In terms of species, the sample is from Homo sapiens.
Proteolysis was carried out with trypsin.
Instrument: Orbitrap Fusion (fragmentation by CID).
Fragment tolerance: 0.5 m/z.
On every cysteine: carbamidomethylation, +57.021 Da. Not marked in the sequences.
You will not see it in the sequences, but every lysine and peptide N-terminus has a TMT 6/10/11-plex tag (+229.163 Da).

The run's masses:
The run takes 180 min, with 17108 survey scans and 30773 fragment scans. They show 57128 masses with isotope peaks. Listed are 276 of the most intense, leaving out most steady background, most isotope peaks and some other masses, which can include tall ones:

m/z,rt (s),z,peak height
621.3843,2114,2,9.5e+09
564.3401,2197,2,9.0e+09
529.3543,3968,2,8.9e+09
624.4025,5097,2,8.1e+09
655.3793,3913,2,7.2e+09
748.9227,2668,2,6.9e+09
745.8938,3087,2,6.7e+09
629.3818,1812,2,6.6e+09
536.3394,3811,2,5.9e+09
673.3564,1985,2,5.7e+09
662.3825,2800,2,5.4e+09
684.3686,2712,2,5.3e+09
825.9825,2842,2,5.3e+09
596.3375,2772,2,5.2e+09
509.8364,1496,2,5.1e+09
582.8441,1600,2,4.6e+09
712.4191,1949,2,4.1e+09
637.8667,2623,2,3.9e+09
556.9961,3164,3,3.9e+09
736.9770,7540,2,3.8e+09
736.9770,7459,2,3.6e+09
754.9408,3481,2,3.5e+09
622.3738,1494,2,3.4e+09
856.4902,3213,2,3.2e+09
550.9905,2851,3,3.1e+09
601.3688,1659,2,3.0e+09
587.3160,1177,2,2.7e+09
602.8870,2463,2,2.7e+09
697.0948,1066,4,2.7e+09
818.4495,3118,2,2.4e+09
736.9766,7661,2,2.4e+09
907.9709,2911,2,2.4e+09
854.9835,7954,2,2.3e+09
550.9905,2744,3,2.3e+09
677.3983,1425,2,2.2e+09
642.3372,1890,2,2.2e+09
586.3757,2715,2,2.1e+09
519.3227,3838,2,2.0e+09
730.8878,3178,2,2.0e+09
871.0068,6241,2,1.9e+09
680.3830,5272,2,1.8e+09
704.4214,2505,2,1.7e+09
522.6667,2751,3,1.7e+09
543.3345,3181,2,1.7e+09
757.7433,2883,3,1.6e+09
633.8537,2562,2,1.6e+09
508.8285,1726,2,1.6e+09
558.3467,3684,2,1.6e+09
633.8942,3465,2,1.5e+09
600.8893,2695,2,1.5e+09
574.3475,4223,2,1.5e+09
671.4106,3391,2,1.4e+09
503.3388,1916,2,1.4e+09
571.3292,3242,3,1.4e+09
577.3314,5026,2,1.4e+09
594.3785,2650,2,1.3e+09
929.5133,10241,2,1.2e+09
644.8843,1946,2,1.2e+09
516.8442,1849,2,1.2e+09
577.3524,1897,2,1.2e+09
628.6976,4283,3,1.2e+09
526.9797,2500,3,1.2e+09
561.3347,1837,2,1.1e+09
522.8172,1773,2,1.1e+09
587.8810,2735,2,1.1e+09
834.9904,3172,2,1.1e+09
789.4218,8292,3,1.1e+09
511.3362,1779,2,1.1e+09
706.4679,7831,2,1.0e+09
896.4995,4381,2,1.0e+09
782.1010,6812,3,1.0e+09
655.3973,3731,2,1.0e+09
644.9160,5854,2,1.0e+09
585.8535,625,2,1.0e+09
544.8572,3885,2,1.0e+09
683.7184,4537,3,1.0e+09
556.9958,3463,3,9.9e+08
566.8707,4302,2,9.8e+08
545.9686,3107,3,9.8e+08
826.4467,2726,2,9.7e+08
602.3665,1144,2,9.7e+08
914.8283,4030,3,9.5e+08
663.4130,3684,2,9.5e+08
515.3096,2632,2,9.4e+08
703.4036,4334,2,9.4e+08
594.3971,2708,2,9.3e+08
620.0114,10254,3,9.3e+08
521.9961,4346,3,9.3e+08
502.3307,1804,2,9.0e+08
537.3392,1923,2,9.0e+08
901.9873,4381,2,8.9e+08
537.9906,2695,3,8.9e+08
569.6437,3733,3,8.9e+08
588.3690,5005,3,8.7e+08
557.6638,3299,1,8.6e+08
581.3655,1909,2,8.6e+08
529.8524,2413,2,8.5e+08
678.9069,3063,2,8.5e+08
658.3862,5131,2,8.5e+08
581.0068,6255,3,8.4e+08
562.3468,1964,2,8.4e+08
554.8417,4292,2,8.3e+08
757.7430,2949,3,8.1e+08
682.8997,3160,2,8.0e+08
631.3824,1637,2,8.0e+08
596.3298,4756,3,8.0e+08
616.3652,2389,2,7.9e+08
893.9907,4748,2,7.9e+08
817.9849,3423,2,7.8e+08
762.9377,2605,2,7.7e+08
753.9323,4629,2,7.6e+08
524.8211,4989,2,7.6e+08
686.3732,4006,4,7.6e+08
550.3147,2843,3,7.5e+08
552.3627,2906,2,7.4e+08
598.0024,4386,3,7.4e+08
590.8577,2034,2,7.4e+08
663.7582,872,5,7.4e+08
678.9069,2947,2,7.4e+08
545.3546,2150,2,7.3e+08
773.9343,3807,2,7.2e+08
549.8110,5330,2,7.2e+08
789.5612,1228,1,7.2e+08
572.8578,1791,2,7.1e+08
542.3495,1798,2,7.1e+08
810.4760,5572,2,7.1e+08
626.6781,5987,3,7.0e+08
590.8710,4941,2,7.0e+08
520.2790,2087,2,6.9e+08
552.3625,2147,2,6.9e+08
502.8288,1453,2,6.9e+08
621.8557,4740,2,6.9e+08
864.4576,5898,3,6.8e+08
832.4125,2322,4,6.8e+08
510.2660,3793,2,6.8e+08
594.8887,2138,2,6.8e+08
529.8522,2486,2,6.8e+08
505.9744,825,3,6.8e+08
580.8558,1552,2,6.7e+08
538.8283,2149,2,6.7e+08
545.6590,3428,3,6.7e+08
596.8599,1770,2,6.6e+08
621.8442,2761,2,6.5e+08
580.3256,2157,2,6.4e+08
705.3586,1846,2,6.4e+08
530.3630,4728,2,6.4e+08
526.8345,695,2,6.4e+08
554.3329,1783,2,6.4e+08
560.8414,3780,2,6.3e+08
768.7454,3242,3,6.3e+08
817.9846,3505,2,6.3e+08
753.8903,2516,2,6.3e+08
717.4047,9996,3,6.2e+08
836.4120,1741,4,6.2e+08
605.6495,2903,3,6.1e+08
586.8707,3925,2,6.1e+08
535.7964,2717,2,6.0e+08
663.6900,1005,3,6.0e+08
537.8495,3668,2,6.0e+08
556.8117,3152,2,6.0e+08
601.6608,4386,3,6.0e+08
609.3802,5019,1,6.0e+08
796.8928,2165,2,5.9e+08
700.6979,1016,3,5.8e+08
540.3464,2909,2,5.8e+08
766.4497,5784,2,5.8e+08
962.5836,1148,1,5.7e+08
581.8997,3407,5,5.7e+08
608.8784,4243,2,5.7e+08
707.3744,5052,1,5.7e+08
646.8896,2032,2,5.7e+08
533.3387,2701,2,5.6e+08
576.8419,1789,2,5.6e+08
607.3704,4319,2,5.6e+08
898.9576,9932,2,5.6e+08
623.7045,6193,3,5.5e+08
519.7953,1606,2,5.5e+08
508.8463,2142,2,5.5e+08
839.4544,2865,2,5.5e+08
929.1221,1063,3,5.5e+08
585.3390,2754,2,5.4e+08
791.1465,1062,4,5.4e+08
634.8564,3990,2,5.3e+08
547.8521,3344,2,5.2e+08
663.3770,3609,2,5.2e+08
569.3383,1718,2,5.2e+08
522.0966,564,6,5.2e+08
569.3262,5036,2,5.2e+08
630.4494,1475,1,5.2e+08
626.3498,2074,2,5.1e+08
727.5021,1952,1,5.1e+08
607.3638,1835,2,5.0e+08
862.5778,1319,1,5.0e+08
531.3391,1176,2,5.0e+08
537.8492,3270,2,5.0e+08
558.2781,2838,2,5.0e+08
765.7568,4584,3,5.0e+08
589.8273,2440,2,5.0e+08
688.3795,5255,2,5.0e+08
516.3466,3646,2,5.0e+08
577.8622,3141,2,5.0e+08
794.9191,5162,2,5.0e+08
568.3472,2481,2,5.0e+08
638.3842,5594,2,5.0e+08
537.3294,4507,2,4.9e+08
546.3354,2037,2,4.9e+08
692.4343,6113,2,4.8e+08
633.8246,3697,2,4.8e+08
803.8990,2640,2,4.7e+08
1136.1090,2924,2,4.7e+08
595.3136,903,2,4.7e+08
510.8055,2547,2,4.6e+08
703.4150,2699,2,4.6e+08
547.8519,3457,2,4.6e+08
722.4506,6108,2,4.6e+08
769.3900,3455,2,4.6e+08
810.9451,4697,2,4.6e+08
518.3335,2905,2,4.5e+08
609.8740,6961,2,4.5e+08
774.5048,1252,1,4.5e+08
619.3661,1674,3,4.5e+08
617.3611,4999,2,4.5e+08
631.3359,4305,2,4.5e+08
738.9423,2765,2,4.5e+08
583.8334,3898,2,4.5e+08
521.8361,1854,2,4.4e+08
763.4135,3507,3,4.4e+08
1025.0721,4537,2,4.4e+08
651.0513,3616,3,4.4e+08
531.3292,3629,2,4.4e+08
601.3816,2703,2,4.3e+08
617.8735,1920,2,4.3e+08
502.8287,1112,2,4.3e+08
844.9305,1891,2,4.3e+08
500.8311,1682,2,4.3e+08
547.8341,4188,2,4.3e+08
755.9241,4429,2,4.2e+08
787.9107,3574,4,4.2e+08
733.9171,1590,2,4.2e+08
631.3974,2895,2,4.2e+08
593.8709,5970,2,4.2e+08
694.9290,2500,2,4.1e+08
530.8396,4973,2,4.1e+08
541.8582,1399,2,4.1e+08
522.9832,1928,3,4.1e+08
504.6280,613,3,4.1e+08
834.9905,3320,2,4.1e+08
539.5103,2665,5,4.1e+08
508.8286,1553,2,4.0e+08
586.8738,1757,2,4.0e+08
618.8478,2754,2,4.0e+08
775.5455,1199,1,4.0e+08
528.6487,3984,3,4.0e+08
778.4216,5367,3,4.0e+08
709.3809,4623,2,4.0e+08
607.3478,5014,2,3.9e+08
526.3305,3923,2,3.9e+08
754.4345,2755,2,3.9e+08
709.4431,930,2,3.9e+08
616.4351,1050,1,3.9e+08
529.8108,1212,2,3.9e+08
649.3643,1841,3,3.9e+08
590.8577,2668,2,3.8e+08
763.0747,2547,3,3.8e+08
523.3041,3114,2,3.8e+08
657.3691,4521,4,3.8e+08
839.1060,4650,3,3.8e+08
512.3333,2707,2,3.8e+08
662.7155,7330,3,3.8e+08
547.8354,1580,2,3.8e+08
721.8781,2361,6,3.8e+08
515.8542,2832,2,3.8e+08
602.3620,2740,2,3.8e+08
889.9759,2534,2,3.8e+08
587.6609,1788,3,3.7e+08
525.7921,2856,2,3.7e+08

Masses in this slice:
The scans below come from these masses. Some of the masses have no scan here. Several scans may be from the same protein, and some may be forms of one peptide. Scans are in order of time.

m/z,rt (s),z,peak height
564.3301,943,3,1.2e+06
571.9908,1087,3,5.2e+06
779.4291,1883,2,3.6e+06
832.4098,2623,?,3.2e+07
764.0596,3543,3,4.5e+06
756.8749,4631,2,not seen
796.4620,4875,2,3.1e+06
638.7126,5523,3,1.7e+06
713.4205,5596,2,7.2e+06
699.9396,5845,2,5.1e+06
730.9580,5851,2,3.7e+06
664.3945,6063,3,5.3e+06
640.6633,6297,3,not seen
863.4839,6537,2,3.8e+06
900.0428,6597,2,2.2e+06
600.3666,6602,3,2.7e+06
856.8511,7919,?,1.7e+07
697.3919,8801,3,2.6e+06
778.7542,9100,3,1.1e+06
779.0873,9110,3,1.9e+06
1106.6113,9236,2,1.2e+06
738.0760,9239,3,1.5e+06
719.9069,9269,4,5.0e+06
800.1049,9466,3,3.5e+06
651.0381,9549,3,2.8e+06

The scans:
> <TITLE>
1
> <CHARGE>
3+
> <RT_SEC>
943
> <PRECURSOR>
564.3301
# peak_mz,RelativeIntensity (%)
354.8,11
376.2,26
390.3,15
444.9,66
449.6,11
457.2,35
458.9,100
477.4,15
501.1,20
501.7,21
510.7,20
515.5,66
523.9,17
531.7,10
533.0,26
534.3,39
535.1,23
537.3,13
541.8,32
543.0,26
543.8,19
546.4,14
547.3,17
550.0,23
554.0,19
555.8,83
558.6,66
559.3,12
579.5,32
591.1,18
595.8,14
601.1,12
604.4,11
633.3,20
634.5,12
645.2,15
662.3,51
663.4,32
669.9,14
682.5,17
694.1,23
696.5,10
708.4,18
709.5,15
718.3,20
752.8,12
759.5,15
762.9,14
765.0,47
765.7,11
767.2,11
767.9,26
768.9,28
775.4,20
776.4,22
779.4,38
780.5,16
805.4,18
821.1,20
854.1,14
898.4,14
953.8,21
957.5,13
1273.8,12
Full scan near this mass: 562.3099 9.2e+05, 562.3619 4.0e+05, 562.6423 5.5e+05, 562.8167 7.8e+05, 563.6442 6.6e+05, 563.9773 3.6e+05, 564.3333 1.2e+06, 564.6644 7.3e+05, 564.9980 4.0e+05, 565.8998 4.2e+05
Peak identities:
| m/z | ion |
|---|---|
| 376.2 | y1 +K |
| 477.4 | y2 +T |
| 534.3 | y3 +G |
| 662.3 | y4 +Q |
| 775.4 | y5 +L |
| 457.2 | y6^2 +H |
| 708.4 | b4 |
| 354.8 | b4^2 |
| 779.4 | b5 +A |
| 390.3 | b5^2 |
| 458.9 | b6^2 +H |
| 515.5 | b7^2 +L |
| 579.5 | b8^2 +Q |
| 558.6 | precursor-H2O^3 |
| 780.5 | b5 iso1 |
Proposed sequence: QNVHAHLQGTK (high)
Source protein: Nesprin-1 (SYNE1, Q8NF91)

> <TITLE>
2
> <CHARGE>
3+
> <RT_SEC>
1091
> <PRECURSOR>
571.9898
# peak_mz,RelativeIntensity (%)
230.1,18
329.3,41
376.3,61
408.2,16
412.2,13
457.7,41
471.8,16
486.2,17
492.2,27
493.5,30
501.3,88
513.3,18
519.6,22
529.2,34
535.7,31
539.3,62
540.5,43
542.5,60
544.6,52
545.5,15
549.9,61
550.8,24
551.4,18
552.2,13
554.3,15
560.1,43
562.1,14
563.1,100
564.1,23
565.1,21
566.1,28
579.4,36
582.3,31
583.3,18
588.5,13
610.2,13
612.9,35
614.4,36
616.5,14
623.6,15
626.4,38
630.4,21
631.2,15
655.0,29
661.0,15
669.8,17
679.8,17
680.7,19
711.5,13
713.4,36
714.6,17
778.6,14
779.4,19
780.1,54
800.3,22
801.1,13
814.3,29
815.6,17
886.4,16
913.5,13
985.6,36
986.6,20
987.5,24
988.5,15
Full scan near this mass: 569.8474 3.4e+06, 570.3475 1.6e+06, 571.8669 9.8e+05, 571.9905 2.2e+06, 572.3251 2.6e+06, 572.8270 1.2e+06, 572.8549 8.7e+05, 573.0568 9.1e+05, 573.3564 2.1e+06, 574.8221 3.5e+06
Peak identities:
| m/z | ion |
|---|---|
| 376.3 | y1 +K |
| 539.3 | y2 +Y |
| 626.4 | y3 +S |
| 713.4 | y4 +S |
| 800.3 | y5 +S |
| 815.6 | b6 |
| 408.2 | b6^2 |
| 457.7 | b7^2 +V |
| 588.5 | b10^2 +SSS |
| 669.8 | b11^2 +Y |
| 513.3 | b3-NH3 |
| 610.2 | b4-NH3 |
| 661.0 | b11-H2O^2 |
| 544.6 | y8^2 or b9^2 |
| 566.1 | precursor-H2O^3 |
| 714.6 | y4 iso1 |
Proposed sequence: RGSPSTVSSSYK (high)
Source protein: Neurofilament medium polypeptide (NEFM, P07197)

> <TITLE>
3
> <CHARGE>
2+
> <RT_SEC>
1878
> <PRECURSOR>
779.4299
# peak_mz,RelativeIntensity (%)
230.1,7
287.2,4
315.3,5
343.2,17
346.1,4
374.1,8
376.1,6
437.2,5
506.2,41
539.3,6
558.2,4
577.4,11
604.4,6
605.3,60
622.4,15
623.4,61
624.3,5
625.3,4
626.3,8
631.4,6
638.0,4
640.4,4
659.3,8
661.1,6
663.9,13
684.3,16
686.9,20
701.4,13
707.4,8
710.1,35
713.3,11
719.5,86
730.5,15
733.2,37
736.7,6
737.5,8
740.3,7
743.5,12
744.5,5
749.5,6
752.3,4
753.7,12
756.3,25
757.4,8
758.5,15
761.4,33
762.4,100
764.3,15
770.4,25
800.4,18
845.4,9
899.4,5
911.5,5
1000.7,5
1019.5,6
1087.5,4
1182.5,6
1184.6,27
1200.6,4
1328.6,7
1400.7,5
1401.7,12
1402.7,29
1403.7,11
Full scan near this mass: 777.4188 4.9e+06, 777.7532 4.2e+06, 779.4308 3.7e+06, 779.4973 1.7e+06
Compared with scan 2, the neutral mass is about 156.10 Da lighter. Shared peaks include that scan's y1, y2, y3, y4 and y5. Moved by the same mass: that scan's b6 to 659.3 (b5 here).
Peak identities:
| m/z | ion |
|---|---|
| 376.1 | y1 +K |
| 539.3 | y2 +Y |
| 626.3 | y3 +S |
| 713.3 | y4 +S |
| 800.4 | y5 +S |
| 899.4 | y6 +V |
| 1000.7 | y7 +T |
| 1087.5 | y8 +S |
| 1184.6 | y9 +P |
| 287.2 | b1 +G |
| 374.1 | b2 +S |
| 558.2 | b4 +PS |
| 659.3 | b5 +T |
| 758.5 | b6 +V |
| 845.4 | b7 +S |
| 1019.5 | b9 +SS |
| 1182.5 | b10 +Y |
| 346.1 | a2 |
| 631.4 | a5 |
| 730.5 | a6 |
| 770.4 | precursor-H2O^2 |
Proposed sequence: GSPSTVSSSYK (fairly high)
Source protein: Neurofilament medium polypeptide (NEFM, P07197)

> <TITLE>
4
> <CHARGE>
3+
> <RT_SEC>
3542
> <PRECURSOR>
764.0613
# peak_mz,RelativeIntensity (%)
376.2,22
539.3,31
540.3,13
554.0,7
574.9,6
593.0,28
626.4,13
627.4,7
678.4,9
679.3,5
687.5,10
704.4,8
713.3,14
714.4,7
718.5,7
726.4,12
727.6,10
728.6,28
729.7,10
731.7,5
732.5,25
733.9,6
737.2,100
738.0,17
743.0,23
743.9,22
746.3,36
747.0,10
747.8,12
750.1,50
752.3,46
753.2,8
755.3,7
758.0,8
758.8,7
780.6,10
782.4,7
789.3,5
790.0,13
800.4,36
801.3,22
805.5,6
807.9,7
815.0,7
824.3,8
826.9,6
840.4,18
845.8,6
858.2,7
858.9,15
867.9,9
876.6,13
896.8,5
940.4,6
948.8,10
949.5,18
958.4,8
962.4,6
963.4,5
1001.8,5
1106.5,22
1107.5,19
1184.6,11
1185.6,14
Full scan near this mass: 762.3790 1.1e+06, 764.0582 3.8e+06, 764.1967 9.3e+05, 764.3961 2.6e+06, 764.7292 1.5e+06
Against scan 2, this peptide measures about 576.21 Da heavier. The peaks in common include that scan's y1, y2, y3, y4 and y5. Moved by the same mass, divided by the ion's charge: that scan's b7^2 to 746.3 (b12^2 here), b10^2 to 876.6 (b15^2 here).
Peak identities:
| m/z | ion |
|---|---|
| 376.2 | y1 +K |
| 539.3 | y2 +Y |
| 626.4 | y3 +S |
| 713.3 | y4 +S |
| 800.4 | y5 +S |
| 1184.6 | y9 |
| 593.0 | y9^2 |
| 743.0 | y12^2 +RGS |
| 962.4 | b6 |
| 1106.5 | b8 +GS |
| 554.0 | b8^2 |
| 746.3 | b12^2 |
| 876.6 | b15^2 +SSS |
| 782.4 | y5-H2O |
| 733.9 | y12-H2O^2 |
| 1185.6 | b9-H2O |
| 687.5 | b11-H2O^2 |
| 540.3 | y2 iso1 |
| 714.4 | y4 iso1 |
| 801.3 | y5 iso1 |
| 1107.5 | b8 iso1 |
Proposed sequence: SQ[+0.9840]SWSRGSPSTVSSSYK (medium) / SQSWSR[+0.9840]GSPSTVSSSYK (very low)
Source protein: Neurofilament medium polypeptide (NEFM, P07197), if the peptide is right

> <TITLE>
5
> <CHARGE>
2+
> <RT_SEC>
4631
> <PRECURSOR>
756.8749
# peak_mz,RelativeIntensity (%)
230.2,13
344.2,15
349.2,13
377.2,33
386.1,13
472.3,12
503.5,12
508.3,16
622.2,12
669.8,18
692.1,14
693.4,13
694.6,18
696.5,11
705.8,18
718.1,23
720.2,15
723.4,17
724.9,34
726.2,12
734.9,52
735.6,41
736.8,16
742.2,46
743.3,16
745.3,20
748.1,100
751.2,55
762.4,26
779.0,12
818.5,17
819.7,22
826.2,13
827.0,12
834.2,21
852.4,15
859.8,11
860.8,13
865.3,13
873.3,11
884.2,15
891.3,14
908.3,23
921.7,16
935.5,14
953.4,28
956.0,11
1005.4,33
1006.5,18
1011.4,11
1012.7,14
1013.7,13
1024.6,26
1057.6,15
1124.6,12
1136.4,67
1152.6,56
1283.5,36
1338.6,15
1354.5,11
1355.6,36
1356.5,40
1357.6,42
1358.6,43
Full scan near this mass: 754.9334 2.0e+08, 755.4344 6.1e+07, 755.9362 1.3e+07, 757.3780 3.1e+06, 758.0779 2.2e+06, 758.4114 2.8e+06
Peak identities:
| m/z | ion |
|---|---|
| 762.4 | y6 |
| 891.3 | y7 +E |
| 1005.4 | y8 +N |
| 1136.4 | y9 +M |
| 377.2 | b1 +F |
| 508.3 | b2 +M |
| 622.2 | b3 +N |
| 751.2 | b4 +E |
| 852.4 | b5 +T |
| 953.4 | b6 +T |
| 1024.6 | b7 +A |
| 1152.6 | b8 +Q |
| 1338.6 | b9 +W |
| 745.3 | y6-NH3 |
| 935.5 | b6-H2O |
| 349.2 | a1 |
| 723.4 | a4 |
| 748.1 | precursor-H2O^2 |
Proposed sequence: FMNETTAQWR (high)
Source protein: Nesprin-1 (SYNE1, Q8NF91)

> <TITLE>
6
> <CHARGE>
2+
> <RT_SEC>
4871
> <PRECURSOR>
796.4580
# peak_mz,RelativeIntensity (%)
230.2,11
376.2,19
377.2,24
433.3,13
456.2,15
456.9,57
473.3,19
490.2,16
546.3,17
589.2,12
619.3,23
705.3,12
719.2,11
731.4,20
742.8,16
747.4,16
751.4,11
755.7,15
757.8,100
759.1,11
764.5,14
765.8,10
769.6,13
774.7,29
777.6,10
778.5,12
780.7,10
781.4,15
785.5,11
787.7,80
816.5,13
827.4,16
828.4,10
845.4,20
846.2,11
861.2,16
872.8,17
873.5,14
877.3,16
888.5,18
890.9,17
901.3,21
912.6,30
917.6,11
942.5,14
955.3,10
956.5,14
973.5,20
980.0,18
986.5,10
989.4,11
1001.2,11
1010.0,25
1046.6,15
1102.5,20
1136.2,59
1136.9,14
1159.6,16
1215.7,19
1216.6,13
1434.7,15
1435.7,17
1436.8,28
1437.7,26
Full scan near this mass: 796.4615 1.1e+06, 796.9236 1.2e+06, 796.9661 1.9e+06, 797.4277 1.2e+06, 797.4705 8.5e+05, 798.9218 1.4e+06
Peak identities:
| m/z | ion |
|---|---|
| 376.2 | y1 +K |
| 433.3 | y2 +G |
| 546.3 | y3 +L |
| 731.4 | y5 +GQ |
| 845.4 | y6 +N |
| 973.5 | y7 +Q |
| 1102.5 | y8 +E |
| 1215.7 | y9 +L |
| 377.2 | b1 +F |
| 490.2 | b2 +L |
| 619.3 | b3 +E |
| 747.4 | b4 +Q |
| 1046.6 | b7 +NGQ |
| 1159.6 | b8 +L |
| 956.5 | y7-NH3 |
| 901.3 | b6-NH3 |
| 787.7 | precursor-H2O^2 |
| 846.2 | y6 iso1 |
Proposed sequence: FLEQNGQLGK (fairly high)
Source protein: Nesprin-1 (SYNE1, Q8NF91)

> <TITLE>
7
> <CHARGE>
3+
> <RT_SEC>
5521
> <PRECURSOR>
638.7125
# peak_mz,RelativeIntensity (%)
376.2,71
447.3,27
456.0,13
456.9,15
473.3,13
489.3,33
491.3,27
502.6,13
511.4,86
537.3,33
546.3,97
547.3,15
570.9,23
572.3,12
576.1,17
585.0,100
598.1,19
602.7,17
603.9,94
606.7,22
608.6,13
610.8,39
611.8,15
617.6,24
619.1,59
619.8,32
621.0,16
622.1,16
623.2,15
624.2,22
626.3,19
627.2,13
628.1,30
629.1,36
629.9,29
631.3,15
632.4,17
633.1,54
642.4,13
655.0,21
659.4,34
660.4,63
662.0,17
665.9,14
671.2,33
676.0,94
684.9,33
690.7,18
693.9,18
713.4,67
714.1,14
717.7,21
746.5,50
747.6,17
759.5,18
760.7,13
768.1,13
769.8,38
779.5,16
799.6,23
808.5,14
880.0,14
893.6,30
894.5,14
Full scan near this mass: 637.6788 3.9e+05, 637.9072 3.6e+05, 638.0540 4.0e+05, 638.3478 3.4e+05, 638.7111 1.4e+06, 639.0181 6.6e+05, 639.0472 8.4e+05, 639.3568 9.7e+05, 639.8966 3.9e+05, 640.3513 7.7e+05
Peak identities:
| m/z | ion |
|---|---|
| 376.2 | y1 +K |
| 489.3 | y2 +I |
| 546.3 | y3 +G |
| 659.4 | y4 +L |
| 746.5 | y5 +S |
| 893.6 | y6 +F |
| 642.4 | b4 |
| 779.5 | b5 +H |
| 585.0 | b8^2 +NQF |
| 684.9 | b10^2 +SL |
| 713.4 | b11^2 +G |
| 769.8 | b12^2 +I |
| 447.3 | y6^2 or b6^2 |
| 511.4 | y7^2 or b7^2 |
| 633.1 | precursor-H2O^3 |
| 547.3 | y3 iso1 |
| 747.6 | y5 iso1 |
| 894.5 | y6 iso1 |
Proposed sequence: IVAEHNQFSLGIK (high)
Source protein: Nesprin-1 (SYNE1, Q8NF91)

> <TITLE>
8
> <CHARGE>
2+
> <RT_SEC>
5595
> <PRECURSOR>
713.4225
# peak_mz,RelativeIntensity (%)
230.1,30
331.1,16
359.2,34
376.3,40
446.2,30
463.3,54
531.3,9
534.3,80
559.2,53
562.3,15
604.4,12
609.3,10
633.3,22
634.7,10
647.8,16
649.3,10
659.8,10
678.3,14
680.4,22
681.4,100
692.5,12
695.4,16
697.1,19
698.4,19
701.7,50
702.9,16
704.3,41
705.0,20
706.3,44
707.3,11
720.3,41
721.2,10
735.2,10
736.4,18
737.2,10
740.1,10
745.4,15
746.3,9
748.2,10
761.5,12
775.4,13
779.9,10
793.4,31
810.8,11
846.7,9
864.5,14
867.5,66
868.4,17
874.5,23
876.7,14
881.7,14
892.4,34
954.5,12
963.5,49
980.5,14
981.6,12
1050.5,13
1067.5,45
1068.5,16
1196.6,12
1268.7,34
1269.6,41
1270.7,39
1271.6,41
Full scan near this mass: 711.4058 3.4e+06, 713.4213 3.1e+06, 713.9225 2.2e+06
Peak identities:
| m/z | ion |
|---|---|
| 376.3 | y1 +K |
| 463.3 | y2 +S |
| 534.3 | y3 +A |
| 633.3 | y4 +V |
| 720.3 | y5 +S |
| 867.5 | y6 +F |
| 980.5 | y7 +L |
| 1067.5 | y8 +S |
| 359.2 | b1 +E |
| 446.2 | b2 +S |
| 559.2 | b3 +L |
| 706.3 | b4 +F |
| 793.4 | b5 +S |
| 892.4 | b6 +V |
| 963.5 | b7 +A |
| 1050.5 | b8 +S |
| 775.4 | b5-H2O |
| 874.5 | b6-H2O |
| 331.1 | a1 |
| 531.3 | a3 |
| 678.3 | a4 |
| 864.5 | a6 |
| 704.3 | precursor-H2O^2 |
| 707.3 | b4 iso1 |
| 721.2 | y5 iso1 |
| 868.4 | y6 iso1 |
| 1068.5 | y8 iso1 |
Proposed sequence: ESLFSVASK (high)
Source protein: Nesprin-1 (SYNE1, Q8NF91)

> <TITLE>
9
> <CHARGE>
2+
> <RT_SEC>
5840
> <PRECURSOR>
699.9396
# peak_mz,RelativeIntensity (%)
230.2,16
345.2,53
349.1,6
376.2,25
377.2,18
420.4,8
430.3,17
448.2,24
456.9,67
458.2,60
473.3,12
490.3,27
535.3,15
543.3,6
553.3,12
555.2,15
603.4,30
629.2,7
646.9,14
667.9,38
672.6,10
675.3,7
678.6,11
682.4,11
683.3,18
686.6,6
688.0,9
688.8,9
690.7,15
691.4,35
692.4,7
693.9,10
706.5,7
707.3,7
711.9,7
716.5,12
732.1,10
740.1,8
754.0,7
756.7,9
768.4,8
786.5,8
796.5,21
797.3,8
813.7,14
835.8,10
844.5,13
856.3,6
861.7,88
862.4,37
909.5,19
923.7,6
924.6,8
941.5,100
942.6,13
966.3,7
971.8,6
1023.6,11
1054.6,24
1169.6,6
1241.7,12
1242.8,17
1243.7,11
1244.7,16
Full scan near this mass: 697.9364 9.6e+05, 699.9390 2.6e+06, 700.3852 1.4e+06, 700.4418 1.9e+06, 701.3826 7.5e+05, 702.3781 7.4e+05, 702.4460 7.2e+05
Peak identities:
| m/z | ion |
|---|---|
| 376.2 | y1 +K |
| 490.3 | y2 +N |
| 603.4 | y3 +I |
| 716.5 | y4 +I |
| 844.5 | y5 +Q |
| 941.5 | y6 +P |
| 1054.6 | y7 +L |
| 345.2 | b1 +D |
| 458.2 | b2 +L |
| 555.2 | b3 +P |
| 683.3 | b4 +Q |
| 796.5 | b5 +I |
| 909.5 | b6 +I |
| 1023.6 | b7 +N |
| 473.3 | y2-NH3 |
| 430.3 | a2 |
| 768.4 | a5 |
| 690.7 | precursor-H2O^2 |
| 797.3 | b5 iso1 |
| 942.6 | y6 iso1 |
Proposed sequence: DLPQIINK (high)
Source protein: Nesprin-1 (SYNE1, Q8NF91)

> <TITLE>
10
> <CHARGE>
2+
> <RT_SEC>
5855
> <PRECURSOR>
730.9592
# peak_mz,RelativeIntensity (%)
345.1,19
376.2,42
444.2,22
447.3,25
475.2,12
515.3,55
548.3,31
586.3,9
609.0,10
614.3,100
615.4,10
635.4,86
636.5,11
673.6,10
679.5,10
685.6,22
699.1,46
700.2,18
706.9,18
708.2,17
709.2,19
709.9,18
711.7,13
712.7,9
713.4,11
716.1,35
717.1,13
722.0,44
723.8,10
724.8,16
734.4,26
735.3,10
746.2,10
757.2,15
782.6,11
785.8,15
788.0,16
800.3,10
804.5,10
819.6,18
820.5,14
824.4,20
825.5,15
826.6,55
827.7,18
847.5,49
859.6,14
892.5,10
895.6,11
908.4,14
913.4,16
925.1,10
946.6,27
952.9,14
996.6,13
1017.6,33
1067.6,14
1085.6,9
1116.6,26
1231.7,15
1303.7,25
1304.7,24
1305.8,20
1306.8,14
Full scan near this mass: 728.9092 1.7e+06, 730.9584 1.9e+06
Peak identities:
| m/z | ion |
|---|---|
| 376.2 | y1 +K |
| 447.3 | y2 +A |
| 548.3 | y3 +T |
| 635.4 | y4 +S |
| 734.4 | y5 +V |
| 847.5 | y6 +L |
| 946.6 | y7 +V |
| 1017.6 | y8 +A |
| 1116.6 | y9 +V |
| 345.1 | b1 +D |
| 444.2 | b2 +V |
| 515.3 | b3 +A |
| 614.3 | b4 +V |
| 826.6 | b6 +LV |
| 913.4 | b7 +S |
| 1085.6 | b9 +TA |
| 996.6 | b8-H2O |
| 1067.6 | b9-H2O |
| 586.3 | a4 |
| 722.0 | precursor-H2O^2 |
| 615.4 | b4 iso1 |
| 636.5 | y4 iso1 |
| 735.3 | y5 iso1 |
| 827.7 | b6 iso1 |
Proposed sequence: DVAVLVSTAK (high)
Source protein: Schlafen family member 11 (SLFN11, Q7Z7L1)

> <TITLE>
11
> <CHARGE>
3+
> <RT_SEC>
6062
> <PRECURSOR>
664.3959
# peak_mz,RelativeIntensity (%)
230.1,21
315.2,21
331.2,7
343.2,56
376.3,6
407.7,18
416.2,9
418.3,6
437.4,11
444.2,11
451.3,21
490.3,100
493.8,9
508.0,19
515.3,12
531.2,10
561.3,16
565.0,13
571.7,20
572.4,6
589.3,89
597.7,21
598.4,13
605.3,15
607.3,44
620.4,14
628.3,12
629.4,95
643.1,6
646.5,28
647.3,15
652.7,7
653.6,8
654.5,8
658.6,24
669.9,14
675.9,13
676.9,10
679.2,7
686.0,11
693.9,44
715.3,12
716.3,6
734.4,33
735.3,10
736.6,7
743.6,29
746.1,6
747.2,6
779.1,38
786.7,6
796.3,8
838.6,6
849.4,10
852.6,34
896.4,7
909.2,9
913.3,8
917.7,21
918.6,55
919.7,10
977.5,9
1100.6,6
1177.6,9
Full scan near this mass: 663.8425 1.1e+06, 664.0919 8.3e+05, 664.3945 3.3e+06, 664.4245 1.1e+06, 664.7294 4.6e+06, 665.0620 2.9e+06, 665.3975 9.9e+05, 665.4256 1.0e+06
Peak identities:
| m/z | ion |
|---|---|
| 605.3 | y5 |
| 734.4 | y6 +E |
| 849.4 | y7 +D |
| 977.5 | y8 +Q |
| 1177.6 | y10 +SL |
| 589.3 | y10^2 |
| 653.6 | y11^2 +Q |
| 407.7 | b3^2 +KVQ |
| 451.3 | b4^2 +S |
| 508.0 | b5^2 +L |
| 571.7 | b6^2 +Q |
| 629.4 | b7^2 +D |
| 693.9 | b8^2 +E |
| 743.6 | b9^2 +V |
| 779.1 | b10^2 +A |
| 852.6 | b11^2 +F |
| 909.2 | b12^2 +L |
| 418.3 | y3-NH3 |
| 620.4 | b7-H2O^2 |
| 786.7 | a3 |
| 735.3 | y6 iso1 |
Proposed sequence: KVQSLQDEVAFLR (high)
Source protein: Neurofilament medium polypeptide (NEFM, P07197)

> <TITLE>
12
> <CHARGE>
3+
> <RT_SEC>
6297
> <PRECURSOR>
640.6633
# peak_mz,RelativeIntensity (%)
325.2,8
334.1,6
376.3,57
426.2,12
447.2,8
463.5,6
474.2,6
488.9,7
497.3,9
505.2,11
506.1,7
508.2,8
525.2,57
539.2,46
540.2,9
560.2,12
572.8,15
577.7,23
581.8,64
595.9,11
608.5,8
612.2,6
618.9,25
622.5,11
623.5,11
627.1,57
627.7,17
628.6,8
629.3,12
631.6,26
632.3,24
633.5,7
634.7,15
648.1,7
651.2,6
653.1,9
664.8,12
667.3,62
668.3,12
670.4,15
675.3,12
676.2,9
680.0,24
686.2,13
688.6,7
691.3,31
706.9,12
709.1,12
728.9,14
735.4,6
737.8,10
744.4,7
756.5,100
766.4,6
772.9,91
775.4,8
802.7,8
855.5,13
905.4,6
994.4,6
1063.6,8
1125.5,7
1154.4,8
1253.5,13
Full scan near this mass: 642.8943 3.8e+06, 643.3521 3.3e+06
Peak identities:
| m/z | ion |
|---|---|
| 376.3 | y1 +K |
| 539.2 | y2 +Y |
| 667.3 | y3 +Q |
| 334.1 | y3^2 |
| 766.4 | y4 +V |
| 474.2 | b2 +ML |
| 675.3 | b4 +SN |
| 994.4 | b7 +FGD |
| 1154.4 | b8 +C |
| 577.7 | b8^2 |
| 1253.5 | b9 +V |
| 627.1 | b9^2 |
| 691.3 | b10^2 +Q |
| 772.9 | b11^2 +Y |
| 634.7 | precursor-H2O^3 |
| 540.2 | y2 iso1 |
| 668.3 | y3 iso1 |
Proposed sequence: MLSNFGDCVQYK (high)
Source protein: Nesprin-1 (SYNE1, Q8NF91)

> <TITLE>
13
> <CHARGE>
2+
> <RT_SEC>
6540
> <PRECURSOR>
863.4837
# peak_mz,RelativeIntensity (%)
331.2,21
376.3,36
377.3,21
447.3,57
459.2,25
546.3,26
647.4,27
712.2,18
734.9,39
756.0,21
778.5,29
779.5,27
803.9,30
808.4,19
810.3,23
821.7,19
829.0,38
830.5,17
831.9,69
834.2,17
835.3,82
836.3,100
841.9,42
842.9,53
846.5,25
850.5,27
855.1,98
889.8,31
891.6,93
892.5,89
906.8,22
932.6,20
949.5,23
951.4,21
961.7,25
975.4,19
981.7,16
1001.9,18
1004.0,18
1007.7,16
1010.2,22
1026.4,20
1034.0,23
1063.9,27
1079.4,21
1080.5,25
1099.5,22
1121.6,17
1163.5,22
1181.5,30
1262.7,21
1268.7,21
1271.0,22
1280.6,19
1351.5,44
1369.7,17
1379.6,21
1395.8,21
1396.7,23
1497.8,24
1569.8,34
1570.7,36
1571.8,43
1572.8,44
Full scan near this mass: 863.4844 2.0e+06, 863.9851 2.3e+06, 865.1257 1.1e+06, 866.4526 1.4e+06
Peak identities:
| m/z | ion |
|---|---|
| 376.3 | y1 +K |
| 447.3 | y2 +A |
| 546.3 | y3 +V |
| 647.4 | y4 +T |
| 778.5 | y5 +M |
| 891.6 | y6 +I |
| 1395.8 | y10 |
| 331.2 | b1 +T |
| 459.2 | b2 +Q |
| 835.3 | b5 +FND |
| 1079.4 | b7 +IM |
| 1163.5 | b8-NH3 |
| 1262.7 | b9-NH3 |
| 1396.7 | y10 iso1 |
Proposed sequence: TQFNDIMTVAK (high)
Source protein: Nesprin-1 (SYNE1, Q8NF91)

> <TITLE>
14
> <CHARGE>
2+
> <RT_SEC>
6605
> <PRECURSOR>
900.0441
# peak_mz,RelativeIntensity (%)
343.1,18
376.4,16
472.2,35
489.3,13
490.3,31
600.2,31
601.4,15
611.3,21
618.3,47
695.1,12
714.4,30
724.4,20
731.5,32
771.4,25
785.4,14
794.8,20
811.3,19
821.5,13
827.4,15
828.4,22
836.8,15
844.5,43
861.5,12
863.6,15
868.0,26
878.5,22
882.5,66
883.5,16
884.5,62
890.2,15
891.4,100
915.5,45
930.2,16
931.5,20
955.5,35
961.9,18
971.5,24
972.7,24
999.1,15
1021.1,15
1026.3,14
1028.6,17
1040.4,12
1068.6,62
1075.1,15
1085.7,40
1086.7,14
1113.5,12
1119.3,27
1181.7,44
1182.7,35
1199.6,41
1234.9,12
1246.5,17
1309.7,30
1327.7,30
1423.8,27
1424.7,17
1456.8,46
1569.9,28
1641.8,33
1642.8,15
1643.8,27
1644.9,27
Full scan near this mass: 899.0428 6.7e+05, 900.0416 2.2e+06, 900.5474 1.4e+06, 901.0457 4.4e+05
Peak identities:
| m/z | ion |
|---|---|
| 376.4 | y1 +K |
| 490.3 | y2 +N |
| 618.3 | y3 +Q |
| 731.5 | y4 +I |
| 844.5 | y5 +L |
| 915.5 | y6 +A |
| 1028.6 | y7 +L |
| 1085.7 | y8 +G |
| 1199.6 | y9 +N |
| 1327.7 | y10 +Q |
| 1456.8 | y11 +E |
| 343.1 | b1 +I |
| 472.2 | b2 +E |
| 714.4 | b4 +QN |
| 771.4 | b5 +G |
| 884.5 | b6 +L |
| 955.5 | b7 +A |
| 1068.6 | b8 +L |
| 1181.7 | b9 +I |
| 1309.7 | b10 +Q |
| 1423.8 | b11 +N |
| 827.4 | y5-NH3 |
| 600.2 | b3 or y9^2 |
| 891.4 | precursor-H2O^2 |
| 1086.7 | y8 iso1 |
| 1182.7 | b9 iso1 |
| 1424.7 | b11 iso1 |
Proposed sequence: IEQNGLALIQNK (high)
Source protein: Nesprin-1 (SYNE1, Q8NF91)

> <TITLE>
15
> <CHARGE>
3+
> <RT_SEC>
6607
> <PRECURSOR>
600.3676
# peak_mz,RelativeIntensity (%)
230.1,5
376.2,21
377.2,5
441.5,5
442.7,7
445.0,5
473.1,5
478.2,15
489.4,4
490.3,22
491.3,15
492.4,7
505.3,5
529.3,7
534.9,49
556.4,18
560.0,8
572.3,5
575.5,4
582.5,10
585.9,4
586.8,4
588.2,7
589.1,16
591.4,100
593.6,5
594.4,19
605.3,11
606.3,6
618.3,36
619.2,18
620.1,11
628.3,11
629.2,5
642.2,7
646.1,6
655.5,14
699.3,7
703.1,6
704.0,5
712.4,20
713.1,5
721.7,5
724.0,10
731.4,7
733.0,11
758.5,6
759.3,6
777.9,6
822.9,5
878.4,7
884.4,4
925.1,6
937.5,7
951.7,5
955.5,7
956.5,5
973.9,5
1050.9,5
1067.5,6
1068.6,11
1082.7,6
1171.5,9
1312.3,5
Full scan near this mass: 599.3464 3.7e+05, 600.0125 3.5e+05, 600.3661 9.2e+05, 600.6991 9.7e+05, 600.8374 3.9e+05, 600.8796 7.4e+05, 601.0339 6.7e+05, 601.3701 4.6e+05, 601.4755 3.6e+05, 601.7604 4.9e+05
The same neutral mass as scan 14, at another charge and at about the same time. Shared peaks include that scan's b6, b7, b8, y1, y2, y3 and y4.
Peak identities:
| m/z | ion |
|---|---|
| 376.2 | y1 +K |
| 490.3 | y2 +N |
| 618.3 | y3 +Q |
| 731.4 | y4 +I |
| 884.4 | b6 |
| 442.7 | b6^2 |
| 955.5 | b7 +A |
| 478.2 | b7^2 |
| 1068.6 | b8 +L |
| 534.9 | b8^2 |
| 591.4 | b9^2 +I |
| 655.5 | b10^2 +Q |
| 712.4 | b11^2 +N |
| 937.5 | b7-H2O |
| 582.5 | b9-H2O^2 |
| 572.3 | a3 |
| 594.4 | precursor-H2O^3 |
| 377.2 | y1 iso1 |
| 619.2 | y3 iso1 |
| 956.5 | b7 iso1 |
Proposed sequence: IEQNGLALIQNK (fairly high)
Source protein: Nesprin-1 (SYNE1, Q8NF91)

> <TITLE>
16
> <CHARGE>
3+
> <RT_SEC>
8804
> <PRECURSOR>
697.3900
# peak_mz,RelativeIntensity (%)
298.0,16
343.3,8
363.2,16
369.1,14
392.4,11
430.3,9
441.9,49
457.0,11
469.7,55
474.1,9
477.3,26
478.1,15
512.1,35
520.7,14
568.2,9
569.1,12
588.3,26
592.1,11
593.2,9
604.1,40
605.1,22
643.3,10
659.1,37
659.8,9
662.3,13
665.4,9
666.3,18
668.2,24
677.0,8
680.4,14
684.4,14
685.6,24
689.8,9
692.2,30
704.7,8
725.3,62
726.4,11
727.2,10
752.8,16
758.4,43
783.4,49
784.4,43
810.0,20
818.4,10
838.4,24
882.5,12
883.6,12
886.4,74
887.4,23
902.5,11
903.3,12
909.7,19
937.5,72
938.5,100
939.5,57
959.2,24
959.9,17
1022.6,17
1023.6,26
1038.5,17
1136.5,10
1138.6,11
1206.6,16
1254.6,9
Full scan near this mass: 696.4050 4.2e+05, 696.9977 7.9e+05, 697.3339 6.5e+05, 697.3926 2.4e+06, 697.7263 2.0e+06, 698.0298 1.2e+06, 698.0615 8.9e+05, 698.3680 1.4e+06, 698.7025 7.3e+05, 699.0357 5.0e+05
Peak identities:
| m/z | ion |
|---|---|
| 430.3 | y4 |
| 937.5 | y8 |
| 343.3 | b1 +I |
| 684.4 | b4 +PED |
| 783.4 | b5 +V |
| 882.5 | b6 +V |
| 441.9 | b6^2 |
| 520.7 | b8^2 +AS |
| 666.3 | b4-H2O |
| 512.1 | b8-H2O^2 |
| 469.7 | y8^2 or y13^3 |
Proposed sequence: IPEDVVASLPLCHAALR (high)
Source protein: Nesprin-1 (SYNE1, Q8NF91)

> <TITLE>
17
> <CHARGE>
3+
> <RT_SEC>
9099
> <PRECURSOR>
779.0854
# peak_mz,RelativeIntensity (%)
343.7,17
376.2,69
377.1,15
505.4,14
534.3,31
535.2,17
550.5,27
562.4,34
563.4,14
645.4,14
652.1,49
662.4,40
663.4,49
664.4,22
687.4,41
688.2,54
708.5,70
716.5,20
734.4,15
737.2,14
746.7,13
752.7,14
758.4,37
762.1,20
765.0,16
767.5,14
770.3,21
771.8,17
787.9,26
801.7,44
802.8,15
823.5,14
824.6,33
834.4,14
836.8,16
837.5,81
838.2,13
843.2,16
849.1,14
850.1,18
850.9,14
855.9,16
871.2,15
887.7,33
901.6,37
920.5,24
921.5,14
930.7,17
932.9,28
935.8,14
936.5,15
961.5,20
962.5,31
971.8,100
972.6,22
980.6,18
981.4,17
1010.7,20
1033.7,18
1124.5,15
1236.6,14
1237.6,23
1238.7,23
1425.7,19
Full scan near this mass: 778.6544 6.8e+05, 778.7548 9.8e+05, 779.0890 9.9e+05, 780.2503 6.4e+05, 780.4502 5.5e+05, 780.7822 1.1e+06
Peak identities:
| m/z | ion |
|---|---|
| 376.2 | y1 +K |
| 534.3 | y3 +SA |
| 663.4 | y4 +Q[+0.9840] |
| 962.5 | y6 +WL |
| 550.5 | y7^2 +H |
| 562.4 | b8^2 |
| 1236.6 | b9 +I |
| 687.4 | b10^2 +H |
| 836.8 | b12^2 +WL |
| 901.6 | b13^2 +Q[+0.9840] |
| 980.6 | b15^2 +SA |
| 645.4 | y4-H2O |
| 971.8 | y15^2 or b15-H2O^2 |
| 377.1 | y1 iso1 |
| 664.4 | y4 iso1 |
Proposed sequence: YQSESADLIHWLQ[+0.9840]SAK (very low)
Source protein: Nesprin-1 (SYNE1, Q8NF91), if the peptide is right

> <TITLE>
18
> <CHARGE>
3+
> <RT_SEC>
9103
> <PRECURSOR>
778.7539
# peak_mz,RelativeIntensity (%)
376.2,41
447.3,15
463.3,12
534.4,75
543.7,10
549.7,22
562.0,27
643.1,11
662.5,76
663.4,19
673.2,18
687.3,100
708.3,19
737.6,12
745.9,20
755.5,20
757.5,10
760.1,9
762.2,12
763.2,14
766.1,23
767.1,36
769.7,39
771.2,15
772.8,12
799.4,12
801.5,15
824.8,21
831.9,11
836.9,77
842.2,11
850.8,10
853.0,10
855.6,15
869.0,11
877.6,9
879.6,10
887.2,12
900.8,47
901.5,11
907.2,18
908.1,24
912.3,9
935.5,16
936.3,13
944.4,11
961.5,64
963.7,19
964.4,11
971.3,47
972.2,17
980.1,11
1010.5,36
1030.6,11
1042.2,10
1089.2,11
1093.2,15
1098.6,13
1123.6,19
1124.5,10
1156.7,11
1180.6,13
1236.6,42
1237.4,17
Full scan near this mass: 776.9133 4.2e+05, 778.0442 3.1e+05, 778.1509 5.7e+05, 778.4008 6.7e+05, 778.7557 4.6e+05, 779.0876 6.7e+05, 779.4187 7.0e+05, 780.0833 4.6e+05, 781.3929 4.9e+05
Peak identities:
| m/z | ion |
|---|---|
| 376.2 | y1 +K |
| 447.3 | y2 +A |
| 534.4 | y3 +S |
| 662.5 | y4 +Q |
| 961.5 | y6 +WL |
| 1098.6 | y7 +H |
| 799.4 | y12^2 |
| 1010.5 | b7 |
| 1123.6 | b8 +L |
| 1236.6 | b9 +I |
| 687.3 | b10^2 +H |
| 836.9 | b12^2 +WL |
| 900.8 | b13^2 +Q |
| 980.1 | b15^2 +SA |
| 935.5 | b14-H2O^2 |
| 971.3 | y15^2 or b15-H2O^2 |
| 772.8 | precursor-H2O^3 |
| 663.4 | y4 iso1 |
| 1124.5 | b8 iso1 |
| 1237.4 | b9 iso1 |
Proposed sequence: YQSESADLIHWLQSAK (high)
Source protein: Nesprin-1 (SYNE1, Q8NF91)

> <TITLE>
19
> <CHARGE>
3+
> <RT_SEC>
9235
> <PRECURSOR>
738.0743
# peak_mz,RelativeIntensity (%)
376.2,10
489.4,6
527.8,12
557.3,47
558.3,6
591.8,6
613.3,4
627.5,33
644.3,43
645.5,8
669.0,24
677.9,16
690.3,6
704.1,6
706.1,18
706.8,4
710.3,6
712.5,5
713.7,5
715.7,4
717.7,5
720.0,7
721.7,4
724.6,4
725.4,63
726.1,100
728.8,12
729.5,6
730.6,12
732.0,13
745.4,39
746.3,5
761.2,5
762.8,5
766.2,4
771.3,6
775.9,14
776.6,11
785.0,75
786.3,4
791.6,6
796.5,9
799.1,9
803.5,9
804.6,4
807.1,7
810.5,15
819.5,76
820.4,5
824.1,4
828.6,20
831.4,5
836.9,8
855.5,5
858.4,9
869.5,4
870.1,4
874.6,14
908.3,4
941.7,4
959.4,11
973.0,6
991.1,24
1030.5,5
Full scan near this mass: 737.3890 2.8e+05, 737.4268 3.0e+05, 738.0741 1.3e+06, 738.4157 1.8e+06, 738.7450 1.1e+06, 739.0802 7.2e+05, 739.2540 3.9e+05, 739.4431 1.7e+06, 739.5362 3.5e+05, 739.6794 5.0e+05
Peak identities:
| m/z | ion |
|---|---|
| 557.3 | y5 |
| 644.3 | y6 +S |
| 745.4 | y7 +T |
| 858.4 | y8 +L |
| 959.4 | y9 +T |
| 1030.5 | y10 +A |
| 613.3 | b4 |
| 855.5 | b6 +LE |
| 527.8 | b8^2 +QA |
| 591.8 | b9^2 +Q |
| 627.5 | b10^2 +A |
| 677.9 | b11^2 +T |
| 785.0 | b13^2 +LT |
| 828.6 | b14^2 +S |
| 991.1 | b17^2 +PEV |
| 669.0 | b11-H2O^2 |
| 725.4 | b12-H2O^2 |
| 775.9 | b13-H2O^2 |
| 819.5 | b14-H2O^2 |
| 732.0 | precursor-H2O^3 |
| 558.3 | y5 iso1 |
| 645.5 | y6 iso1 |
| 746.3 | y7 iso1 |
Proposed sequence: LQAALEQAQATLTSPEVGR (high)
Source protein: Nesprin-1 (SYNE1, Q8NF91)

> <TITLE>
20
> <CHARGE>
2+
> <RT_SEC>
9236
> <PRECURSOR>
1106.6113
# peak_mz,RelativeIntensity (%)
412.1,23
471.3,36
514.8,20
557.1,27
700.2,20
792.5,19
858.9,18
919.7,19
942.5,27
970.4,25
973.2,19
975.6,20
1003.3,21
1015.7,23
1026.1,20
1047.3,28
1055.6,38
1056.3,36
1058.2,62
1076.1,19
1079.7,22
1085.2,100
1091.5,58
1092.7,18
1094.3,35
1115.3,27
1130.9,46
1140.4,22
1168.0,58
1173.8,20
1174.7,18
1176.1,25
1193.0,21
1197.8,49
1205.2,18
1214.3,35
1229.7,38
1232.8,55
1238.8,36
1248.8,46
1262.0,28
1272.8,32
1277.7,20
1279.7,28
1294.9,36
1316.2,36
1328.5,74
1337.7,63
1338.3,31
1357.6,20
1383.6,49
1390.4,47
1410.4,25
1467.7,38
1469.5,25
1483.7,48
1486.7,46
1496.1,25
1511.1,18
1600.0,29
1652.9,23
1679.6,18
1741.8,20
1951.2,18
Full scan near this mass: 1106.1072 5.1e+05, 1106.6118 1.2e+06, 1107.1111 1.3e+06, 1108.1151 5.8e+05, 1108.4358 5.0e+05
Peak identities:
| m/z | ion |
|---|---|
| 557.1 | y5 |
| 1229.7 | y12 |
| 1357.6 | y13 +Q |
| 1486.7 | y14 +E |
| 1600.0 | y15 +L |
| 1741.8 | y17 +AA |
| 471.3 | b2 +LQ |
| 1467.7 | b12 |
| 942.5 | y9-NH3 |
| 1652.9 | y16-H2O |
Proposed sequence: LQAALEQAQATLTSPEVGR (fairly high)
Source protein: Nesprin-1 (SYNE1, Q8NF91)

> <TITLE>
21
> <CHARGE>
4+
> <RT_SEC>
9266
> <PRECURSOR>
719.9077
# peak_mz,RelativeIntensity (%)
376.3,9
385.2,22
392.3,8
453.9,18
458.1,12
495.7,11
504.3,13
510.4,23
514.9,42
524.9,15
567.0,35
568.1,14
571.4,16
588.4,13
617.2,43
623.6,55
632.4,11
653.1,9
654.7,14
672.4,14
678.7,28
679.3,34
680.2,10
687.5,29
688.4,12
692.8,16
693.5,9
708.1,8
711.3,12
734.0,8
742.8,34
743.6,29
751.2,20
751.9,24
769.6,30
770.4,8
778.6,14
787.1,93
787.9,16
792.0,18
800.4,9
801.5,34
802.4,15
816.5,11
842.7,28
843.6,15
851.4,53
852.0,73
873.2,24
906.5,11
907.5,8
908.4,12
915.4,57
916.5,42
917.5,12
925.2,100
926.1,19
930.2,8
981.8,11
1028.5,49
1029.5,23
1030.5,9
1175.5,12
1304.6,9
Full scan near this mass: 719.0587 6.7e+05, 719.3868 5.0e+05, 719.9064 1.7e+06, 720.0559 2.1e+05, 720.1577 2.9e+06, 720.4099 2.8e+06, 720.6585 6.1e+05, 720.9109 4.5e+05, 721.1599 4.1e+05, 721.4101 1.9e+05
Peak identities:
| m/z | ion |
|---|---|
| 376.3 | y1 +K |
| 504.3 | y2 +Q |
| 632.4 | y3 +Q |
| 385.2 | y4^2 +H |
| 906.5 | y5 +H |
| 453.9 | y5^2 |
| 510.4 | y6^2 +L |
| 567.0 | y7^2 +L |
| 623.6 | y8^2 +L |
| 787.1 | y11^2 +AQQ |
| 851.4 | y12^2 +E |
| 925.2 | y13^2 +F |
| 617.2 | y13^3 |
| 981.8 | y14^2 +L |
| 571.4 | b3 +ILD |
| 672.4 | b4 +T |
| 801.5 | b5 +E |
| 915.4 | b6 +N |
| 1028.5 | b7 +L |
| 1175.5 | b8 +F |
| 1304.6 | b9 +E |
| 816.5 | b12^2 +AQQ |
| 873.2 | b13^2 +L |
| 792.0 | b18^3 |
| 679.3 | b10-H2O^2 |
| 769.6 | y4 or y17^3 |
| 802.4 | b5 iso1 |
| 907.5 | y5 iso1 |
| 916.5 | b6 iso1 |
| 1029.5 | b7 iso1 |
Proposed sequence: ILDTENLFEAQQLLLHHQQK (high)
Source protein: Nesprin-1 (SYNE1, Q8NF91)

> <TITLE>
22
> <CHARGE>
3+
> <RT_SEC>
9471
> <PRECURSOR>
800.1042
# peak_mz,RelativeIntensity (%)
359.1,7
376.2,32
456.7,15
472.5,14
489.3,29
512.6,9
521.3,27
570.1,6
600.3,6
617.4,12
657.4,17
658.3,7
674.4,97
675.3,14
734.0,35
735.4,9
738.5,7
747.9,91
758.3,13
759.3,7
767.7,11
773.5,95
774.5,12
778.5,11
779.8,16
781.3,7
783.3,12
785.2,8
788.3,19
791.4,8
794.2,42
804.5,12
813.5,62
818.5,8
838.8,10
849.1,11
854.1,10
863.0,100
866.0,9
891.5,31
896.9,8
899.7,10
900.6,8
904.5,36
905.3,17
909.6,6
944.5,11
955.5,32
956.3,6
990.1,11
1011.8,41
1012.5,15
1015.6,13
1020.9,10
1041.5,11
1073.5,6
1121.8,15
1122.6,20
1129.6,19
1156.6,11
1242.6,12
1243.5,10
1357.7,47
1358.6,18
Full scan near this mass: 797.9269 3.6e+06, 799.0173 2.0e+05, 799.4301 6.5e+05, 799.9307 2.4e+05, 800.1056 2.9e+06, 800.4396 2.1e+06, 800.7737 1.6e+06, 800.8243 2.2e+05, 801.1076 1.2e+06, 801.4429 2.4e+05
Peak identities:
| m/z | ion |
|---|---|
| 376.2 | y1 +K |
| 489.3 | y2 +L |
| 617.4 | y3 +Q |
| 674.4 | y4 +G |
| 773.5 | y5 +V |
| 904.5 | y6 +M |
| 1041.5 | y7 +H |
| 521.3 | y7^2 |
| 1156.6 | y8 +D |
| 1020.9 | y16^2 |
| 657.4 | b4 |
| 758.3 | b5 +T |
| 944.5 | b6 +W |
| 1015.6 | b7 +A |
| 1129.6 | b8 +N |
| 1242.6 | b9 +L |
| 1357.7 | b10 +D |
| 747.9 | b11^2 +H |
| 813.5 | b12^2 +M |
| 863.0 | b13^2 +V |
| 891.5 | b14^2 +G |
| 955.5 | b15^2 +Q |
| 1011.8 | b16^2 +L |
| 600.3 | y3-NH3 |
| 804.5 | b12-H2O^2 |
| 854.1 | b13-H2O^2 |
| 794.2 | precursor-H2O^3 |
| 658.3 | b4 iso1 |
| 675.3 | y4 iso1 |
| 759.3 | b5 iso1 |
| 774.5 | y5 iso1 |
| 905.3 | y6 iso1 |
| 1243.5 | b9 iso1 |
| 1358.6 | b10 iso1 |
Proposed sequence: ELGQTWANLDHMVGQLK (high)
Source protein: Nesprin-1 (SYNE1, Q8NF91)

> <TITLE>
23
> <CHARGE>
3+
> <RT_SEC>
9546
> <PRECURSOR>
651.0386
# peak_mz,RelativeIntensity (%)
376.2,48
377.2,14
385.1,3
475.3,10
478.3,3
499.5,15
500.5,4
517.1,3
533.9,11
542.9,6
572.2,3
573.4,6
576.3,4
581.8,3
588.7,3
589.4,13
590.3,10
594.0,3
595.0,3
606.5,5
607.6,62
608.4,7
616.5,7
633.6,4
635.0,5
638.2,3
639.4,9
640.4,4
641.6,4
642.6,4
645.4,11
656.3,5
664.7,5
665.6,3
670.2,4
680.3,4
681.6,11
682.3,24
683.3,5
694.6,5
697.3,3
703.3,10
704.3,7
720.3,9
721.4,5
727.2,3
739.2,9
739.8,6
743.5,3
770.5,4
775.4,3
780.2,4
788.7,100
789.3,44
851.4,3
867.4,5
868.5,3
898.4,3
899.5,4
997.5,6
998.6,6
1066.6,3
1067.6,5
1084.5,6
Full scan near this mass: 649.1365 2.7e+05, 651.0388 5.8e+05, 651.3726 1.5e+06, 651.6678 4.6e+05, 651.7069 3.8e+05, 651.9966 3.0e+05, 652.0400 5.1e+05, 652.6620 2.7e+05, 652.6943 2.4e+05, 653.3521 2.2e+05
Peak identities:
| m/z | ion |
|---|---|
| 376.2 | y1 +K |
| 475.3 | y2 +V |
| 589.4 | y3 +N |
| 720.3 | y4 +M |
| 867.4 | y5 +F |
| 656.3 | b4 |
| 898.4 | b6 +LE |
| 997.5 | b7 +V |
| 499.5 | b7^2 |
| 1084.5 | b8 +S |
| 682.3 | b10^2 +FM |
| 739.2 | b11^2 +N |
| 788.7 | b12^2 +V |
| 703.3 | y4-NH3 |
| 639.4 | y9-H2O^2 |
| 533.9 | b8-H2O^2 |
| 607.6 | b9-H2O^2 |
| 645.4 | precursor-H2O^3 |
| 377.2 | y1 iso1 |
| 721.4 | y4 iso1 |
| 868.5 | y5 iso1 |
Proposed sequence: LSEPLEVSFMNVK (high)
Source protein: Nesprin-1 (SYNE1, Q8NF91)

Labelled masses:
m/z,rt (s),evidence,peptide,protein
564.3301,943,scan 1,QNVHAHLQGTK,SYNE1
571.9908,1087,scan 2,RGSPSTVSSSYK,NEFM
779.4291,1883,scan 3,GSPSTVSSSYK,NEFM
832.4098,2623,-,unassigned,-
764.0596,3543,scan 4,SQ[+0.9840]SWSRGSPSTVSSSYK (uncertain),"NEFM, if the peptide is right"
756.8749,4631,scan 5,FMNETTAQWR,SYNE1
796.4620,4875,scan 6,FLEQNGQLGK,SYNE1
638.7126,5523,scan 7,IVAEHNQFSLGIK,SYNE1
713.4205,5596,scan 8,ESLFSVASK,SYNE1
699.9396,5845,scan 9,DLPQIINK,SYNE1
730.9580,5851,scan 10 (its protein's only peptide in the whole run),DVAVLVSTAK,SLFN11 (rests on one peptide)
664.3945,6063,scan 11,KVQSLQDEVAFLR,NEFM
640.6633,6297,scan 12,MLSNFGDCVQYK,SYNE1
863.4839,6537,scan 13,TQFNDIMTVAK,SYNE1
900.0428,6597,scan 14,IEQNGLALIQNK,SYNE1
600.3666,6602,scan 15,IEQNGLALIQNK,SYNE1
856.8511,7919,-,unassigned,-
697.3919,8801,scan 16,IPEDVVASLPLCHAALR,SYNE1
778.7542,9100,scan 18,YQSESADLIHWLQSAK,SYNE1
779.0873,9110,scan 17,YQSESADLIHWLQ[+0.9840]SAK (only a guess),"SYNE1, if the peptide is right"
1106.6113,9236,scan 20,LQAALEQAQATLTSPEVGR,SYNE1
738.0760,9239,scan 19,LQAALEQAQATLTSPEVGR,SYNE1
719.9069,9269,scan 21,ILDTENLFEAQQLLLHHQQK,SYNE1
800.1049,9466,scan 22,ELGQTWANLDHMVGQLK,SYNE1
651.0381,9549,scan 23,LSEPLEVSFMNVK,SYNE1

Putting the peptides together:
- Scans 1, 5, 6, 7, 8, 9, 12, 13, 14, 15, 16, 18, 19, 20, 21, 22 and 23: 15 peptides of Nesprin-1 (SYNE1, Q8NF91). These scans cover residues 586-595, 731-743, 1227-1238, 1262-1281, 1721-1729, 1748-1755, 2819-2829, 3278-3290, 4004-4014, 5486-5495, 5644-5662, 5698-5714, 6800-6815, 7081-7092 and 7106-7122 of its 8797 residues. Scan 17 may belong here too.
- Scans 2, 3 and 11: 3 peptides of Neurofilament medium polypeptide (NEFM, P07197). These scans cover residues 42-53 and 223-235 of its 916 residues. Scan 4 may belong here too.